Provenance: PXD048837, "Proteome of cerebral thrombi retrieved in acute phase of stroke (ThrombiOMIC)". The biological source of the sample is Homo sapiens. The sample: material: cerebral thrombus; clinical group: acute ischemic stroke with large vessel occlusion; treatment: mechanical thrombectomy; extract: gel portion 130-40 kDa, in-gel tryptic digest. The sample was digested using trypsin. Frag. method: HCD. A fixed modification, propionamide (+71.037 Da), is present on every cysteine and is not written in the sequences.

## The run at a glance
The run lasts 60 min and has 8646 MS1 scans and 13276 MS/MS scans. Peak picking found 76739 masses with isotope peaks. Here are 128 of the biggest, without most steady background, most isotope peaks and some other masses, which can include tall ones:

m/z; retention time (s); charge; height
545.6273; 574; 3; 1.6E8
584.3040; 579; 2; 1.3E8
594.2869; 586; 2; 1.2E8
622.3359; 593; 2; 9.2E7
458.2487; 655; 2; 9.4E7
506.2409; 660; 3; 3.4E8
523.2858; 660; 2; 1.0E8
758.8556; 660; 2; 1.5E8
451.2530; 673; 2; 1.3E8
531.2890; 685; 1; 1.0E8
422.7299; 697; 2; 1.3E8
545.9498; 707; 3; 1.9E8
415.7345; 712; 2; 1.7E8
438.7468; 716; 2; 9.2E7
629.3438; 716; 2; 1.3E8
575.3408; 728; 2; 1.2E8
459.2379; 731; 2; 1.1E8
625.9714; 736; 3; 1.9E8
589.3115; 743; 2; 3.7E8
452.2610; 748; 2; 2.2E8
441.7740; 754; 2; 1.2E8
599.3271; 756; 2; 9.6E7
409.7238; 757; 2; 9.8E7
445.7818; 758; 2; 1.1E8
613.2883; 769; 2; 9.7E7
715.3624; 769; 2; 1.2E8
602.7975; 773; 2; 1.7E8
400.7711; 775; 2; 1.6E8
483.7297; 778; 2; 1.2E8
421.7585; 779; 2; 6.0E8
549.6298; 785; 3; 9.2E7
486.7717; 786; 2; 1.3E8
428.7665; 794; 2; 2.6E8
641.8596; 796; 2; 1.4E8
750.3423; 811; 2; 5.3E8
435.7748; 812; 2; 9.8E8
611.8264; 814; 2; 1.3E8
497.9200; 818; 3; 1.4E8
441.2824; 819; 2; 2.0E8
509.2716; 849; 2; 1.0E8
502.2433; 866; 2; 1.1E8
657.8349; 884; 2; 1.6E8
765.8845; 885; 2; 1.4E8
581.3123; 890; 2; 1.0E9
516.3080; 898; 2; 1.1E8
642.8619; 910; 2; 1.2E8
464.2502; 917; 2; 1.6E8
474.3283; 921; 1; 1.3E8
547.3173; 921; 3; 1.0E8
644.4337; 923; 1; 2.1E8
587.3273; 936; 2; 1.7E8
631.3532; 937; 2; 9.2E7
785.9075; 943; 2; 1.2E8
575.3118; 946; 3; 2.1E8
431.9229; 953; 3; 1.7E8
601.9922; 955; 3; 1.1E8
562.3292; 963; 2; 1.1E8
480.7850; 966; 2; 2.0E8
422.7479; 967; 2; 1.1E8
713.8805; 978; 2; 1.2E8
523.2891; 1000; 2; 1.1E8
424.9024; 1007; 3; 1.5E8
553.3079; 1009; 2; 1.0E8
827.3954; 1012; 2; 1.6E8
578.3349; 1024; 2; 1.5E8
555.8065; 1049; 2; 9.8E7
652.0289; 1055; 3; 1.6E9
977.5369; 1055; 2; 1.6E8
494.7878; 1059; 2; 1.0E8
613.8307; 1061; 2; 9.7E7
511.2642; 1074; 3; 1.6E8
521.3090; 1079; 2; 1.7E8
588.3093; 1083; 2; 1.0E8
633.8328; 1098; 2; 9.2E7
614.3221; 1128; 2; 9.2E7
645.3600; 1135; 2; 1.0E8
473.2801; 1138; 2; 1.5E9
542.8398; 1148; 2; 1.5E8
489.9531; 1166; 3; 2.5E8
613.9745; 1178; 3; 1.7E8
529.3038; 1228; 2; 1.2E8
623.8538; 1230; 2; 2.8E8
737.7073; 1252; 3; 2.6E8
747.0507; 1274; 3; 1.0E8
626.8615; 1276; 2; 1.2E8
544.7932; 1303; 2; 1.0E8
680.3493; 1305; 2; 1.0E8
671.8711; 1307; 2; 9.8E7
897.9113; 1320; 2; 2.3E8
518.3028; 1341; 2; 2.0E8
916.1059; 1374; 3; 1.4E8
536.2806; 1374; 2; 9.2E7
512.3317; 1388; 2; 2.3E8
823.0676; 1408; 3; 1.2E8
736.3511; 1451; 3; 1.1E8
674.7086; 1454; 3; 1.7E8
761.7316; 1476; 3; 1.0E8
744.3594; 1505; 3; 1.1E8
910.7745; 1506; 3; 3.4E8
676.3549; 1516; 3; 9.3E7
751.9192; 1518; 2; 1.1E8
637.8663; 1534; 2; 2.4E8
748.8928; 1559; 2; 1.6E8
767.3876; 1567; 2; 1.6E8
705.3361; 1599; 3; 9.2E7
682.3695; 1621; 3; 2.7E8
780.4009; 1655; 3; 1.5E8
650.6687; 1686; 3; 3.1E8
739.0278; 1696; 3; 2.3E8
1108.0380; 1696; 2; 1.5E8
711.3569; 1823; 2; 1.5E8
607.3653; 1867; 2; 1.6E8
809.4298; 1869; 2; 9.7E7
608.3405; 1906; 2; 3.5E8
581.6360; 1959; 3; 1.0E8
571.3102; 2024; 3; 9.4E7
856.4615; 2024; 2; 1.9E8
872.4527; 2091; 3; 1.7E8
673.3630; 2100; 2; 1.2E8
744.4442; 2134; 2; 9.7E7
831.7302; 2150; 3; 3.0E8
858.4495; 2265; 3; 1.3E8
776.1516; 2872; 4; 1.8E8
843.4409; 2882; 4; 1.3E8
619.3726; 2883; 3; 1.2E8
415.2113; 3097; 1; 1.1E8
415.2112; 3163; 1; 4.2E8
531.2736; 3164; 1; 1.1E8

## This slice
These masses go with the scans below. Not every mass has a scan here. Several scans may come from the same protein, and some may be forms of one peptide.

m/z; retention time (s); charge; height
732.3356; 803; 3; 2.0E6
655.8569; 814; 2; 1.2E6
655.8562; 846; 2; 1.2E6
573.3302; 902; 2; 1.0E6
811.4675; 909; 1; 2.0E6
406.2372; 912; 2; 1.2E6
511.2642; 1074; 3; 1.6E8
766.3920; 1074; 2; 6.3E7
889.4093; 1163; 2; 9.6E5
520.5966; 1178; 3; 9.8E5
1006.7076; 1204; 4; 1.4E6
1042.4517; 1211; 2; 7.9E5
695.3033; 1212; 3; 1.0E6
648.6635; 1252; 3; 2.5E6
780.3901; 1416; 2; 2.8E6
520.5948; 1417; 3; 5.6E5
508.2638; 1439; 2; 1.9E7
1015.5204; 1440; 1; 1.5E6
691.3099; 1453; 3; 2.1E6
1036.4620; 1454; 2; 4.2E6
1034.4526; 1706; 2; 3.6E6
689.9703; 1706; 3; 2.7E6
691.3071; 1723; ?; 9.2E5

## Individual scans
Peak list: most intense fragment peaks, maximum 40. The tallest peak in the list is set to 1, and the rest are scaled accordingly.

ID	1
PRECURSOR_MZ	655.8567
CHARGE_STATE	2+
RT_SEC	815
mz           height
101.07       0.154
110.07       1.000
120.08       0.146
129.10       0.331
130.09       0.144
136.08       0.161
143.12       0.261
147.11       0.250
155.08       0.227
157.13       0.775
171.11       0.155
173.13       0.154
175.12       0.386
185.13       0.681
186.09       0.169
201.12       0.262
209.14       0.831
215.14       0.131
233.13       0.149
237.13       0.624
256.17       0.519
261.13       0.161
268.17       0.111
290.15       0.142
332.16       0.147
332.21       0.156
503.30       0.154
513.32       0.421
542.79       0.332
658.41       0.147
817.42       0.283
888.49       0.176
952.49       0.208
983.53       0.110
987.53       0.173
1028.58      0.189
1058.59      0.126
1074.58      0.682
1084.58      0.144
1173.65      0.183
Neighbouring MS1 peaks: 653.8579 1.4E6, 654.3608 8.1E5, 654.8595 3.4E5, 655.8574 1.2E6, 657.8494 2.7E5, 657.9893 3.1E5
First choice: HVLT[Formyl]LTDQVTR
ID confidence: outside chance, 20%
Competing matches: HVLTLT[Formyl]DQVTR - outside chance, 20%; other - uncertain, 60%
Too few site-determining ions to place the modification firmly.
Fragment assignments (top candidate):
| m/z | ion |
|---|---|
| 175.12 | y(1) |
| 503.30 | y(4) |
| 1074.58 | y(9) |
| 1173.65 | y(10) |
| 237.13 | b(2) |
| 332.21 | b(3)-H2O |
| 209.14 | a(2) |
| 101.07 | imm Q |
| 110.07 | imm H |

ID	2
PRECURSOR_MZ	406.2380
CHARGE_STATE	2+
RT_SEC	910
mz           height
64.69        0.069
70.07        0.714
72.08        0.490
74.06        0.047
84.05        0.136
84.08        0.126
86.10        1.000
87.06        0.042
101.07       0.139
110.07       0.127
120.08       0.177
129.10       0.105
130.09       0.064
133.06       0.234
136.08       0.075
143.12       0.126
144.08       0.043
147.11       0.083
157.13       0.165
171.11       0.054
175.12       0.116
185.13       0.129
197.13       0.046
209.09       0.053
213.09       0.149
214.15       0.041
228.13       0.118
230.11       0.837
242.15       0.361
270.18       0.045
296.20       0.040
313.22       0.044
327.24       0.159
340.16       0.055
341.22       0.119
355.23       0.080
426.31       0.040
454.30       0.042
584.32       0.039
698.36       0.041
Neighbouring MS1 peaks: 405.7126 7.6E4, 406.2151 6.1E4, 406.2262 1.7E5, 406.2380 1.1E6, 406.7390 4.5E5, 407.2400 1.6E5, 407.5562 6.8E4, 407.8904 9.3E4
First choice: LAGIVQPN
ID confidence: secure, 99%
Fragment assignments:
| m/z | ion |
|---|---|
| 133.06 | y(1) |
| 230.11 | y(2) |
| 185.13 | b(2) |
| 242.15 | b(3) |
| 355.23 | b(4) |
| 454.30 | b(5) |
| 213.09 | y(2)-NH3 |
| 340.16 | y(3)-H2O |
| 157.13 | a(2) |
| 214.15 | a(3) |
| 327.24 | a(4) |
| 426.31 | a(5) |
| 143.12 | internal GI-CO |
| 171.11 | internal GI |
| 228.13 | internal VQ |
| 270.18 | internal GIV |
| 341.22 | internal IVQ |
| 70.07 | imm P |
| 72.08 | imm V |
| 84.05 | imm Q-NH3 |
| 86.10 | imm L/I |
| 87.06 | imm N |
| 101.07 | imm Q |

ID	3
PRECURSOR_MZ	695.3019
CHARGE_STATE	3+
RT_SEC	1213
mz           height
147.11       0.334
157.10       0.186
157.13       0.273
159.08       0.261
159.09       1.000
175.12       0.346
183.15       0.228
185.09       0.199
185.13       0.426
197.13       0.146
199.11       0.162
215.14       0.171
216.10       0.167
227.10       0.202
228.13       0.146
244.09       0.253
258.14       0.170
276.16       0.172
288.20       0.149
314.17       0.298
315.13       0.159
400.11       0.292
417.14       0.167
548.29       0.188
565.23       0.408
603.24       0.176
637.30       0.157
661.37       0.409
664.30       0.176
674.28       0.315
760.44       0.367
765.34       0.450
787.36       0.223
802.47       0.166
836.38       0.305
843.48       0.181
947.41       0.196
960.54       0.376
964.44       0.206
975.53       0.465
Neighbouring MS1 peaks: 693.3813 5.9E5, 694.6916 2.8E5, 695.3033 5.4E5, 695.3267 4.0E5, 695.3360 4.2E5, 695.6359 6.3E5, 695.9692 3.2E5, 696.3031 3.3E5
First choice: DAPEGGFDAIM[Oxidation]QATVCDEK
ID confidence: probable, 90%
Fragment assignments:
| m/z | ion |
|---|---|
| 147.11 | y(1) |
| 276.16 | y(2) |
| 565.23 | y(4) |
| 664.30 | y(5) |
| 765.34 | y(6) |
| 836.38 | y(7) |
| 964.44 | y(8) |
| 674.28 | b(7) |
| 258.14 | y(2)-H2O |
| 947.41 | y(8)-NH3 |
| 159.08 | a(2) |
| 244.09 | internal EGG |
| 603.24 | internal PEGGFD |

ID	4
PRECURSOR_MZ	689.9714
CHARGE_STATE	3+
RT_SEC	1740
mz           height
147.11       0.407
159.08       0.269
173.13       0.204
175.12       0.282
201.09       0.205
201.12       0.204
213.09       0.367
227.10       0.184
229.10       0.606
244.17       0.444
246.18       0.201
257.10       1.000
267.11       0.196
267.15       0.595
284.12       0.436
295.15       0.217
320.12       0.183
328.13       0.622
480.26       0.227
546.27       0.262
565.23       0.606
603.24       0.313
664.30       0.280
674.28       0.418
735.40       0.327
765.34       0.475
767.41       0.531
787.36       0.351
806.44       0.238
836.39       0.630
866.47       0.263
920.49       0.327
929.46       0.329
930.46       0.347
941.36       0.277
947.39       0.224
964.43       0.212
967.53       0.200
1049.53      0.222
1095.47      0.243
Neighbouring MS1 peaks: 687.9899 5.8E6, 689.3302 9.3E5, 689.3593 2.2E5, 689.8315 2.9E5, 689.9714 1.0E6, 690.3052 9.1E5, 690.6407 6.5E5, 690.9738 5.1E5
Against scan 3, this peptide measures about 15.99 Da lighter. Shared peaks include that scan's b(7), y(1), y(4), y(5), y(6), y(7) and y(8).
First choice: DAPEGGFDAIMQATVCDEK
ID confidence: secure, 98%
Fragment assignments:
| m/z | ion |
|---|---|
| 147.11 | y(1) |
| 565.23 | y(4) |
| 664.30 | y(5) |
| 765.34 | y(6) |
| 836.39 | y(7) |
| 964.43 | y(8) |
| 1095.47 | y(9) |
| 284.12 | b(3) |
| 674.28 | b(7) |
| 159.08 | a(2) |
| 320.12 | internal GFD |
| 603.24 | internal PEGGFD |

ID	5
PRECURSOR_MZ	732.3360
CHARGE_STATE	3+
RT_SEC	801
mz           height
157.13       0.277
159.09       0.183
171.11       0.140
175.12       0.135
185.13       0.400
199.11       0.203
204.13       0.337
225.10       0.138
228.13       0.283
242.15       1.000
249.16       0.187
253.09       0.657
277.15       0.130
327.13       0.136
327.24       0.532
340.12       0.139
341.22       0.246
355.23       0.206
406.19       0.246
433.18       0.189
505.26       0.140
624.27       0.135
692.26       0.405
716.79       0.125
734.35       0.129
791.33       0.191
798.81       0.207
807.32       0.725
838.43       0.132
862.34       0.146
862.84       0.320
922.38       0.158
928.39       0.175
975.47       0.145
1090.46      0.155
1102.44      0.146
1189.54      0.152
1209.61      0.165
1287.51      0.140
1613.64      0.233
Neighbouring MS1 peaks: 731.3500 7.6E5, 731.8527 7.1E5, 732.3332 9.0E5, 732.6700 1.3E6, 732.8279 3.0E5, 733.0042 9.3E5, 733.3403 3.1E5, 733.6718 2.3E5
Relative to scan 2, this peptide measures about 1383.52 Da heavier. Recurring here: that scan's b(2), b(3) and b(4). Shifted by that mass: that scan's y(2) to 1613.64 (y(14) here).
First choice: LAGIVQPNDGQCHVGSDNHY
ID confidence: secure, 99%
Fragment assignments:
| m/z | ion |
|---|---|
| 433.18 | y(3) |
| 692.26 | y(6) |
| 791.33 | y(7) |
| 928.39 | y(8) |
| 1102.44 | y(9) |
| 1287.51 | y(11) |
| 1613.64 | y(14) |
| 807.32 | y(14)++ |
| 185.13 | b(2) |
| 242.15 | b(3) |
| 355.23 | b(4) |
| 798.81 | y(14)-NH3++ |
| 862.34 | y(15)-H2O++ |
| 862.84 | y(15)-NH3++ |
| 157.13 | a(2) |
| 327.24 | a(4) |
| 171.11 | internal GI |
| 228.13 | internal VQ |
| 327.13 | internal PND |
| 341.22 | internal IVQ |

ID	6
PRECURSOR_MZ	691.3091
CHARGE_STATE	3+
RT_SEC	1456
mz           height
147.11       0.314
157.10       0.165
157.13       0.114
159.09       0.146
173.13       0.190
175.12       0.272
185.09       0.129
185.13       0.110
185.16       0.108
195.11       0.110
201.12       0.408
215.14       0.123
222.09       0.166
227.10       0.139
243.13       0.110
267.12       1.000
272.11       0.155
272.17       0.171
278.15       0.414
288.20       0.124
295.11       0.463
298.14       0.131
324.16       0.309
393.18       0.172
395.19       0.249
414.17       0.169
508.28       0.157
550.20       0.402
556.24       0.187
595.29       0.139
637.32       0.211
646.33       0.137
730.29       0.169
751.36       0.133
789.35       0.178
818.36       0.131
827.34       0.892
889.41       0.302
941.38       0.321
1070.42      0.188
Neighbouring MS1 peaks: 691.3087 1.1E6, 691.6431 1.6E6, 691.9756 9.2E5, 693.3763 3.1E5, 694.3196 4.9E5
First choice: MYISPPEALENPCYDMK
ID confidence: secure, 99%
Fragment assignments:
| m/z | ion |
|---|---|
| 147.11 | y(1) |
| 278.15 | y(2) |
| 393.18 | y(3) |
| 556.24 | y(4) |
| 730.29 | y(5) |
| 827.34 | y(6) |
| 414.17 | y(6)++ |
| 941.38 | y(7) |
| 1070.42 | y(8) |
| 789.35 | y(13)++ |
| 295.11 | b(2) |
| 889.41 | b(8) |
| 267.12 | a(2) |
| 157.10 | internal SP-CO |
| 157.13 | internal AL-CO |
| 173.13 | internal IS-CO |
| 185.09 | internal SP |
| 185.13 | internal AL |
| 195.11 | internal PP |
| 201.12 | internal IS |
| 215.14 | internal LE-CO |
| 227.10 | internal PE |
| 243.13 | internal LE |
| 272.11 | internal PC |
| 298.14 | internal PEA |
| 324.16 | internal PPE |
| 395.19 | internal PPEA |
| 550.20 | internal PCYD |
| 637.32 | internal PPEALE |

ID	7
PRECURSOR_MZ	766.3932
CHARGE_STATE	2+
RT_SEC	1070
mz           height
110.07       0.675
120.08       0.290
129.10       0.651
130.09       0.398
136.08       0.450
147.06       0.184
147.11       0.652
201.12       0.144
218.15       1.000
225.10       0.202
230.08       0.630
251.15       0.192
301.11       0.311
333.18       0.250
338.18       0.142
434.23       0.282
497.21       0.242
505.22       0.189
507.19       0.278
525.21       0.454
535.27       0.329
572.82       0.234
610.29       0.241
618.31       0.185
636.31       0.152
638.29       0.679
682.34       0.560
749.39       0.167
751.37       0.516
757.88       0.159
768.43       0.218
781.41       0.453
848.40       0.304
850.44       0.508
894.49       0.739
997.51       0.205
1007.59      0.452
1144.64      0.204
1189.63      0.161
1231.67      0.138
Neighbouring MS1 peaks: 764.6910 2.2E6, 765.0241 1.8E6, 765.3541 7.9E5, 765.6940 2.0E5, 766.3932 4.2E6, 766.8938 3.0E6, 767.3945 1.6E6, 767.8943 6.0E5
First choice: NDASHLLVFTTDAK
ID confidence: secure, 99%
Fragment assignments:
| m/z | ion |
|---|---|
| 147.11 | y(1) |
| 218.15 | y(2) |
| 333.18 | y(3) |
| 434.23 | y(4) |
| 535.27 | y(5) |
| 682.34 | y(6) |
| 781.41 | y(7) |
| 894.49 | y(8) |
| 1144.64 | y(10) |
| 572.82 | y(10)++ |
| 1231.67 | y(11) |
| 230.08 | b(2) |
| 301.11 | b(3) |
| 525.21 | b(5) |
| 638.29 | b(6) |
| 751.37 | b(7) |
| 850.44 | b(8) |
| 997.51 | b(9) |
| 129.10 | y(1)-H2O |
| 130.09 | y(1)-NH3 |
| 201.12 | y(2)-NH3 |
| 507.19 | b(5)-H2O |
| 497.21 | a(5) |
| 610.29 | a(6) |
| 757.88 | prec-NH3++ |
| 225.10 | internal SH |
| 251.15 | internal HL |
| 338.18 | internal SHL |
| 110.07 | imm H |
| 120.08 | imm F |

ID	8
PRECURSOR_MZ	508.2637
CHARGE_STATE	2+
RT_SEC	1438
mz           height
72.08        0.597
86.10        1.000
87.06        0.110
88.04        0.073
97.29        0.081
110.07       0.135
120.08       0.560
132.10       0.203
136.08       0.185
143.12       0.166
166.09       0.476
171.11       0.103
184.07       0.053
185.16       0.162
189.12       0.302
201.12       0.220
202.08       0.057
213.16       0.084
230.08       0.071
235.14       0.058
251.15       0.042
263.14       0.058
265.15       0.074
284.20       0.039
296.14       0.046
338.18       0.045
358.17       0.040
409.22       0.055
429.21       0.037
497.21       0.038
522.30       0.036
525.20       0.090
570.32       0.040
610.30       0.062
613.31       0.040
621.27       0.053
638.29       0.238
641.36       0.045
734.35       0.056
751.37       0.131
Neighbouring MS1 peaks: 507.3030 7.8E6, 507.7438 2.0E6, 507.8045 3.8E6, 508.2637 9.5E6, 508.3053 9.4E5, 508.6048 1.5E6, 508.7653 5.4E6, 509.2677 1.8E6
Relative to scan 7, this peptide measures about 516.26 Da lighter. Recurring here: that scan's b(2), b(5), b(6) and b(7). Shifted by that mass: that scan's y(6) to 166.09 (y(1) here), y(7) to 265.15 (y(2) here).
First choice: NDASHLLVF
ID confidence: secure, 98%
Fragment assignments:
| m/z | ion |
|---|---|
| 166.09 | y(1) |
| 265.15 | y(2) |
| 230.08 | b(2) |
| 525.20 | b(5) |
| 638.29 | b(6) |
| 751.37 | b(7) |
| 621.27 | b(6)-NH3 |
| 734.35 | b(7)-NH3 |
| 87.06 | a(1) |
| 202.08 | a(2) |
| 497.21 | a(5) |
| 610.30 | a(6) |
| 185.16 | internal LV-CO |
| 213.16 | internal LV |
| 251.15 | internal HL |
| 296.14 | internal ASH |
| 338.18 | internal SHL |
| 409.22 | internal ASHL |
| 72.08 | imm V |
| 86.10 | imm L/I |
| 88.04 | imm D |
| 110.07 | imm H |
| 120.08 | imm F |

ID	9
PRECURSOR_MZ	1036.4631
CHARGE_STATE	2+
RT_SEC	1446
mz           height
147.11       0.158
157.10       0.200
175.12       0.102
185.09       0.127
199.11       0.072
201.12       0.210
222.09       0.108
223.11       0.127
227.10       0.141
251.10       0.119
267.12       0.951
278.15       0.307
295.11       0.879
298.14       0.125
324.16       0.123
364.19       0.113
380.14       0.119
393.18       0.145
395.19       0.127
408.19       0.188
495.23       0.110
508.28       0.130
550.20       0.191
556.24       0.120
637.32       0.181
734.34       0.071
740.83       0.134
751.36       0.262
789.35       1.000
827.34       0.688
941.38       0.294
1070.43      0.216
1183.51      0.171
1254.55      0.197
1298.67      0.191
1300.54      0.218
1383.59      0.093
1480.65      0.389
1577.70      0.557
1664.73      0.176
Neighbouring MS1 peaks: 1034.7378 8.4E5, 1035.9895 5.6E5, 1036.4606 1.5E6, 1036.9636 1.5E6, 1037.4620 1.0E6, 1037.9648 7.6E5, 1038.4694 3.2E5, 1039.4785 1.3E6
The same neutral mass as scan 6, at another charge and at about the same time. The peaks in common include that scan's y(1), y(2), y(3), y(4), y(6), y(7), y(8) and y(13)++.
First choice: MYISPPEALENPCYDMK
ID confidence: secure, 99%
Fragment assignments:
| m/z | ion |
|---|---|
| 147.11 | y(1) |
| 278.15 | y(2) |
| 393.18 | y(3) |
| 556.24 | y(4) |
| 827.34 | y(6) |
| 941.38 | y(7) |
| 1070.43 | y(8) |
| 1183.51 | y(9) |
| 1254.55 | y(10) |
| 1383.59 | y(11) |
| 1480.65 | y(12) |
| 740.83 | y(12)++ |
| 1577.70 | y(13) |
| 789.35 | y(13)++ |
| 1664.73 | y(14) |
| 295.11 | b(2) |
| 408.19 | b(3) |
| 495.23 | b(4) |
| 267.12 | a(2) |
| 157.10 | internal SP-CO |
| 185.09 | internal SP |
| 199.11 | internal PE-CO |
| 201.12 | internal IS |
| 227.10 | internal PE |
| 298.14 | internal PEA |
| 324.16 | internal PPE |
| 364.19 | internal YIS |
| 395.19 | internal PPEA |
| 508.28 | internal PPEAL |
| 550.20 | internal PCYD |
| 637.32 | internal PPEALE |

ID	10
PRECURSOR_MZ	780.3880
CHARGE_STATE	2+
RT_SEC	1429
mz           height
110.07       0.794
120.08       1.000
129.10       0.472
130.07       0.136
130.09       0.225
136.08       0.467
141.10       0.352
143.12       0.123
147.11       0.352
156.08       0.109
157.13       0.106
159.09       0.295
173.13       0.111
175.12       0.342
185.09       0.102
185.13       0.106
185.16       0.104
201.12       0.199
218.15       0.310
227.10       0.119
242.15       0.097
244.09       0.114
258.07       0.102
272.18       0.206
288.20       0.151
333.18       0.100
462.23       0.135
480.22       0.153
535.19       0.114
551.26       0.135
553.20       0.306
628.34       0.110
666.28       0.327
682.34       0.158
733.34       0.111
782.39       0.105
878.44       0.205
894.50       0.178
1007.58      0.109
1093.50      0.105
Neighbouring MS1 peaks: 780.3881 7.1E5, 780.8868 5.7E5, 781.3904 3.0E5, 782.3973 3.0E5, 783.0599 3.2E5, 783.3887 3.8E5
Against scan 7, this peptide measures about 27.99 Da heavier. Shared peaks include scan 7's y(1), y(2), y(3), y(6) and y(8). Shifted by that mass: that scan's b(2) to 258.07, b(5) to 553.20, b(6) to 666.28, b(8) to 878.44.
First choice: [Formyl]-NDASHLLVFTTDAK
ID confidence: probable, 85%
Competing matches: other - outside chance, 15%
Fragment assignments:
| m/z | ion |
|---|---|
| 147.11 | y(1) |
| 218.15 | y(2) |
| 333.18 | y(3) |
| 682.34 | y(6) |
| 894.50 | y(8) |
| 1007.58 | y(9) |
| 258.07 | b(2) |
| 553.20 | b(5) |
| 666.28 | b(6) |
| 878.44 | b(8) |
| 129.10 | y(1)-H2O |
| 130.09 | y(1)-NH3 |
| 201.12 | y(2)-NH3 |
| 535.19 | b(5)-H2O |
| 110.07 | imm H |
| 120.08 | imm F |

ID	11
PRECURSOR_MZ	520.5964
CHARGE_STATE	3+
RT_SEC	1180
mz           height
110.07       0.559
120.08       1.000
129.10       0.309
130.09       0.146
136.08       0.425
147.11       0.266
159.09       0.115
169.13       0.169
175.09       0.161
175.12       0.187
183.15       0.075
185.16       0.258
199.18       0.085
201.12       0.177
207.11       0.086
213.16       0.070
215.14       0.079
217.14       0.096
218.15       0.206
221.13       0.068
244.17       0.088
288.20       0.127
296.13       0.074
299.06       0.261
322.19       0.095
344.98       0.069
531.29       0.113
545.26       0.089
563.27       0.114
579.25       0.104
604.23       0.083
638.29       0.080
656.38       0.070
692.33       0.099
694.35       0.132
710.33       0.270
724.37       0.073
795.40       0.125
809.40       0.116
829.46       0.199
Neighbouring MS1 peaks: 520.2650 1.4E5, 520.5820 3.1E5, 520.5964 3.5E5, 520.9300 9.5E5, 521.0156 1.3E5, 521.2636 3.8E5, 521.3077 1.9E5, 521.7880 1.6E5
First choice: NDASHLLVFTT[Formyl]DAK
ID confidence: outside chance, 20%
Competing matches: NDASHLLVFT[Formyl]TDAK - outside chance, 20%; other - uncertain, 60%
Too few site-determining ions to place the modification firmly.
Fragment assignments (top candidate):
| m/z | ion |
|---|---|
| 147.11 | y(1) |
| 218.15 | y(2) |
| 563.27 | y(5) |
| 710.33 | y(6) |
| 809.40 | y(7) |
| 638.29 | b(6) |
| 129.10 | y(1)-H2O |
| 130.09 | y(1)-NH3 |
| 201.12 | y(2)-NH3 |
| 545.26 | y(5)-H2O |
| 692.33 | y(6)-H2O |
| 185.16 | internal LV-CO |
| 213.16 | internal LV |
| 296.13 | internal ASH |
| 110.07 | imm H |
| 120.08 | imm F |

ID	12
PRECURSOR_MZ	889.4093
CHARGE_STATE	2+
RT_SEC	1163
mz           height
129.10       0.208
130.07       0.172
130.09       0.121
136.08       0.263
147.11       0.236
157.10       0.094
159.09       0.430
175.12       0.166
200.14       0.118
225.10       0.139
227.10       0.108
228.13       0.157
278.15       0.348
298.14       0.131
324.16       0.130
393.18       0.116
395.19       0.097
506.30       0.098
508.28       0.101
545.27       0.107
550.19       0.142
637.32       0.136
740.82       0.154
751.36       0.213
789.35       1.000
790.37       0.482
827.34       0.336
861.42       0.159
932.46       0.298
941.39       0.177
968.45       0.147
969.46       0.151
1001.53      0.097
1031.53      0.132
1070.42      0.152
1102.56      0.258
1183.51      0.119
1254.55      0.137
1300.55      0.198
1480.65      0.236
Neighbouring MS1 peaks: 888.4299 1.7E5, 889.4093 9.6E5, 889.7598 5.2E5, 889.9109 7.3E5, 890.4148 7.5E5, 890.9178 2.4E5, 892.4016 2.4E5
Against scan 6, this peptide measures about 294.10 Da lighter. Shared peaks include scan 6's y(1), y(2), y(3), y(6), y(7), y(8) and y(13)++.
First choice: ISPPEALENPCYDMK
ID confidence: secure, 99%
Fragment assignments:
| m/z | ion |
|---|---|
| 147.11 | y(1) |
| 278.15 | y(2) |
| 393.18 | y(3) |
| 827.34 | y(6) |
| 941.39 | y(7) |
| 1070.42 | y(8) |
| 1183.51 | y(9) |
| 1254.55 | y(10) |
| 1480.65 | y(12) |
| 740.82 | y(12)++ |
| 789.35 | y(13)++ |
| 129.10 | y(1)-H2O |
| 130.09 | y(1)-NH3 |
| 227.10 | internal PE |
| 298.14 | internal PEA |
| 324.16 | internal PPE |
| 395.19 | internal PPEA |
| 508.28 | internal PPEAL |
| 550.19 | internal PCYD |
| 637.32 | internal PPEALE |
| 136.08 | imm Y |

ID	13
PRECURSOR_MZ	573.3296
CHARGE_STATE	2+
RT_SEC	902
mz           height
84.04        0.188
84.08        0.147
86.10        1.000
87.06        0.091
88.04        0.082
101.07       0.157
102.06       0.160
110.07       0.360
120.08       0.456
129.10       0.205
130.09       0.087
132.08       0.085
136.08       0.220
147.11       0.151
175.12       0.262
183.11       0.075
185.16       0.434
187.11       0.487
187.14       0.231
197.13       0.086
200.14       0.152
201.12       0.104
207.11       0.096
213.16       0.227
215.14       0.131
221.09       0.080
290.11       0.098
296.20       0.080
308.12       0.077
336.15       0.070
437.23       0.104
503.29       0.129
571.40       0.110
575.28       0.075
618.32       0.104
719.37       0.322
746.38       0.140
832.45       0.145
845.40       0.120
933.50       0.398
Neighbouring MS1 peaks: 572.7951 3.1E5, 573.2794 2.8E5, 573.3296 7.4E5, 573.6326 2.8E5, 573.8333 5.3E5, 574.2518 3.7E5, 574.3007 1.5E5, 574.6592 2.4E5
First choice: VLTLTDQVTR
ID confidence: secure, 99%
Fragment assignments:
| m/z | ion |
|---|---|
| 175.12 | y(1) |
| 503.29 | y(4) |
| 618.32 | y(5) |
| 719.37 | y(6) |
| 832.45 | y(7) |
| 933.50 | y(8) |
| 213.16 | b(2) |
| 296.20 | b(3)-H2O |
| 185.16 | a(2) |
| 183.11 | internal VT-H2O |
| 187.14 | internal LT-CO |
| 197.13 | internal LT-H2O |
| 201.12 | internal VT |
| 215.14 | internal LT |
| 84.04 | imm Q-NH3 |
| 86.10 | imm L/I |
| 88.04 | imm D |
| 101.07 | imm Q |

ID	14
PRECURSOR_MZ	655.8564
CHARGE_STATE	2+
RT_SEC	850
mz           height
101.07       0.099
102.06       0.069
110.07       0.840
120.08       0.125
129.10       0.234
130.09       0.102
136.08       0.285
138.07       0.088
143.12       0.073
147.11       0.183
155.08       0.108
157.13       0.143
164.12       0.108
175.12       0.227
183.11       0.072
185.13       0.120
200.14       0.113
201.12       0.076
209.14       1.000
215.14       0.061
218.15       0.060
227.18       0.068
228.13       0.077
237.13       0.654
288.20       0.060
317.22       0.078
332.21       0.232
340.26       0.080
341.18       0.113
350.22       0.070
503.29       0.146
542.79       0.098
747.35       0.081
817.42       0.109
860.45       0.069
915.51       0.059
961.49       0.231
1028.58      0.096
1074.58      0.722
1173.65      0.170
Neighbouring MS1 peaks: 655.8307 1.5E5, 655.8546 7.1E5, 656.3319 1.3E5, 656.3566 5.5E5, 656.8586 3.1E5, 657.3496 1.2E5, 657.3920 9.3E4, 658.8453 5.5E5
First choice: HVLTLT[Formyl]DQVTR
ID confidence: probable, 85%
Competing matches: other - outside chance, 15%
Fragment assignments:
| m/z | ion |
|---|---|
| 175.12 | y(1) |
| 503.29 | y(4) |
| 860.45 | y(7) |
| 961.49 | y(8) |
| 1074.58 | y(9) |
| 1173.65 | y(10) |
| 237.13 | b(2) |
| 350.22 | b(3) |
| 332.21 | b(3)-H2O |
| 209.14 | a(2) |
| 183.11 | internal VT-H2O |
| 200.14 | internal QV-CO |
| 201.12 | internal VT |
| 215.14 | internal LT |
| 228.13 | internal QV |
| 101.07 | imm Q |
| 110.07 | imm H |

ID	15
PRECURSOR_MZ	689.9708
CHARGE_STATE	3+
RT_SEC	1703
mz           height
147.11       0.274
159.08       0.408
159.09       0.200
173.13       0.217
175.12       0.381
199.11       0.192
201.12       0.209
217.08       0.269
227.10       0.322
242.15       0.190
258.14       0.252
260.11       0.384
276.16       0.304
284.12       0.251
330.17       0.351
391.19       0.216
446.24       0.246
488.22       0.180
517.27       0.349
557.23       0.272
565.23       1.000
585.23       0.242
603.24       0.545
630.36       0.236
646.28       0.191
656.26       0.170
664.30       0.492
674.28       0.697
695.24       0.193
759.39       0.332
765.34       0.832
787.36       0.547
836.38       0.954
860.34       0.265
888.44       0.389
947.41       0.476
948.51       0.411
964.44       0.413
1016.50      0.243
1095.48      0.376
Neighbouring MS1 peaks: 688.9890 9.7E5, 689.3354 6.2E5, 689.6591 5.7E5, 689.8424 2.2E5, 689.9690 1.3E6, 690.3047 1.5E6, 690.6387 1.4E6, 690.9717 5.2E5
Same precursor as scan 4. Shared peaks include scan 4's b(7), y(1), y(4), y(5), y(6), y(7), y(8) and y(9).
First choice: DAPEGGFDAIMQATVCDEK
ID confidence: secure, 99%
Fragment assignments:
| m/z | ion |
|---|---|
| 147.11 | y(1) |
| 276.16 | y(2) |
| 391.19 | y(3) |
| 565.23 | y(4) |
| 664.30 | y(5) |
| 765.34 | y(6) |
| 836.38 | y(7) |
| 964.44 | y(8) |
| 1095.48 | y(9) |
| 284.12 | b(3) |
| 674.28 | b(7) |
| 860.34 | b(9) |
| 258.14 | y(2)-H2O |
| 646.28 | y(5)-H2O |
| 947.41 | y(8)-NH3 |
| 656.26 | b(7)-H2O |
| 159.08 | a(2) |
| 173.13 | internal TV-CO |
| 199.11 | internal PE-CO |
| 201.12 | internal TV |
| 227.10 | internal PE |
| 260.11 | internal MQ |
| 603.24 | internal PEGGFD |

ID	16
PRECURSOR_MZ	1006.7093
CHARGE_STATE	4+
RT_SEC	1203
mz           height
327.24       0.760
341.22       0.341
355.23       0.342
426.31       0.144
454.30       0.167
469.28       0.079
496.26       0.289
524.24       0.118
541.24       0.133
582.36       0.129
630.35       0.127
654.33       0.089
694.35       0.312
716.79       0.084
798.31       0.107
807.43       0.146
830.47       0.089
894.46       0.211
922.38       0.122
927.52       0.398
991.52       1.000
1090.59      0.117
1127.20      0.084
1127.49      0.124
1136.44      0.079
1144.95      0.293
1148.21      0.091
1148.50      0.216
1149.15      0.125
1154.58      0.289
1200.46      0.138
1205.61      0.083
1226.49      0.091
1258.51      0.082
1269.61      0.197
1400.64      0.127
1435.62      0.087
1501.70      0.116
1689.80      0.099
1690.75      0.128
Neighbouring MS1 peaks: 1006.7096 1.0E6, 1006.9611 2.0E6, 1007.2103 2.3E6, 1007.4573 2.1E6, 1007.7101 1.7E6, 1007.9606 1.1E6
First choice: LAGIVQPNDGQCHVGSDNHYSASTTMDYPSLGLM[Oxidation]TEK
ID confidence: probable, 90%
Fragment assignments:
| m/z | ion |
|---|---|
| 524.24 | y(4) |
| 694.35 | y(6) |
| 807.43 | y(7) |
| 894.46 | y(8) |
| 991.52 | y(9) |
| 496.26 | y(9)++ |
| 1154.58 | y(10) |
| 1269.61 | y(11) |
| 1400.64 | y(12) |
| 1501.70 | y(13) |
| 355.23 | b(4) |
| 454.30 | b(5) |
| 582.36 | b(6) |
| 1435.62 | b(27)++ |
| 630.35 | y(6)-CH4SO |
| 830.47 | y(8)-CH4SO |
| 927.52 | y(9)-CH4SO |
| 1090.59 | y(10)-CH4SO |
| 1205.61 | y(11)-CH4SO |
| 327.24 | a(4) |
| 426.31 | a(5) |
| 341.22 | internal IVQ |

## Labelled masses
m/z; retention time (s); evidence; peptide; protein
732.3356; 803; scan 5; LAGIVQPNDGQCHVGSDNHY; ITGB3
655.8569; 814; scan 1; HVLT[Formyl]LTDQVTR (only a guess); ITGB3, if the peptide is right
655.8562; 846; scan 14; HVLTLT[Formyl]DQVTR; ITGB3
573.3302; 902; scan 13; VLTLTDQVTR; ITGB3
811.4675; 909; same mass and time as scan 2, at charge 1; LAGIVQPN; ITGB3
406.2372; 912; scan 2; LAGIVQPN; ITGB3
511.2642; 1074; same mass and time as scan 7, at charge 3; NDASHLLVFTTDAK; ITGB3
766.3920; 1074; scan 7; NDASHLLVFTTDAK; ITGB3
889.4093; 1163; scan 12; ISPPEALENPCYDMK; ITGB3
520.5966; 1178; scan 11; NDASHLLVFTT[Formyl]DAK (only a guess); ITGB3, if the peptide is right
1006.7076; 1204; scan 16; LAGIVQPNDGQCHVGSDNHYSASTTMDYPSLGLM[Oxidation]TEK; ITGB3
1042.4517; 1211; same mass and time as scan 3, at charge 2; DAPEGGFDAIM[Oxidation]QATVCDEK; ITGB3
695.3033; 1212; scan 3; DAPEGGFDAIM[Oxidation]QATVCDEK; ITGB3
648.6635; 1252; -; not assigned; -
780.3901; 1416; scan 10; [Formyl]-NDASHLLVFTTDAK; ITGB3
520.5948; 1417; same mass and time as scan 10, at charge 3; [Formyl]-NDASHLLVFTTDAK; ITGB3
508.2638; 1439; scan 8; NDASHLLVF; ITGB3
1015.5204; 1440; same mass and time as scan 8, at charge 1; NDASHLLVF; ITGB3
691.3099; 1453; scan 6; MYISPPEALENPCYDMK; ITGB3
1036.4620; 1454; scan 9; MYISPPEALENPCYDMK; ITGB3
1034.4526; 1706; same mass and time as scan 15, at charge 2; DAPEGGFDAIMQATVCDEK; ITGB3
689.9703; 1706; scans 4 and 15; DAPEGGFDAIMQATVCDEK; ITGB3
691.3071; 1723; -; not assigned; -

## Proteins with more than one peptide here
- Scans 2, 3, 4, 5, 6, 7, 8, 9, 10, 12, 13, 14, 15 and 16: 10 peptides of Integrin beta-3 (ITGB3, P05106). These scans cover residues 191-207, 218-228, 243-261, 266-279 and 288-324 of its 788 residues. Scans 1 and 11 may belong here too.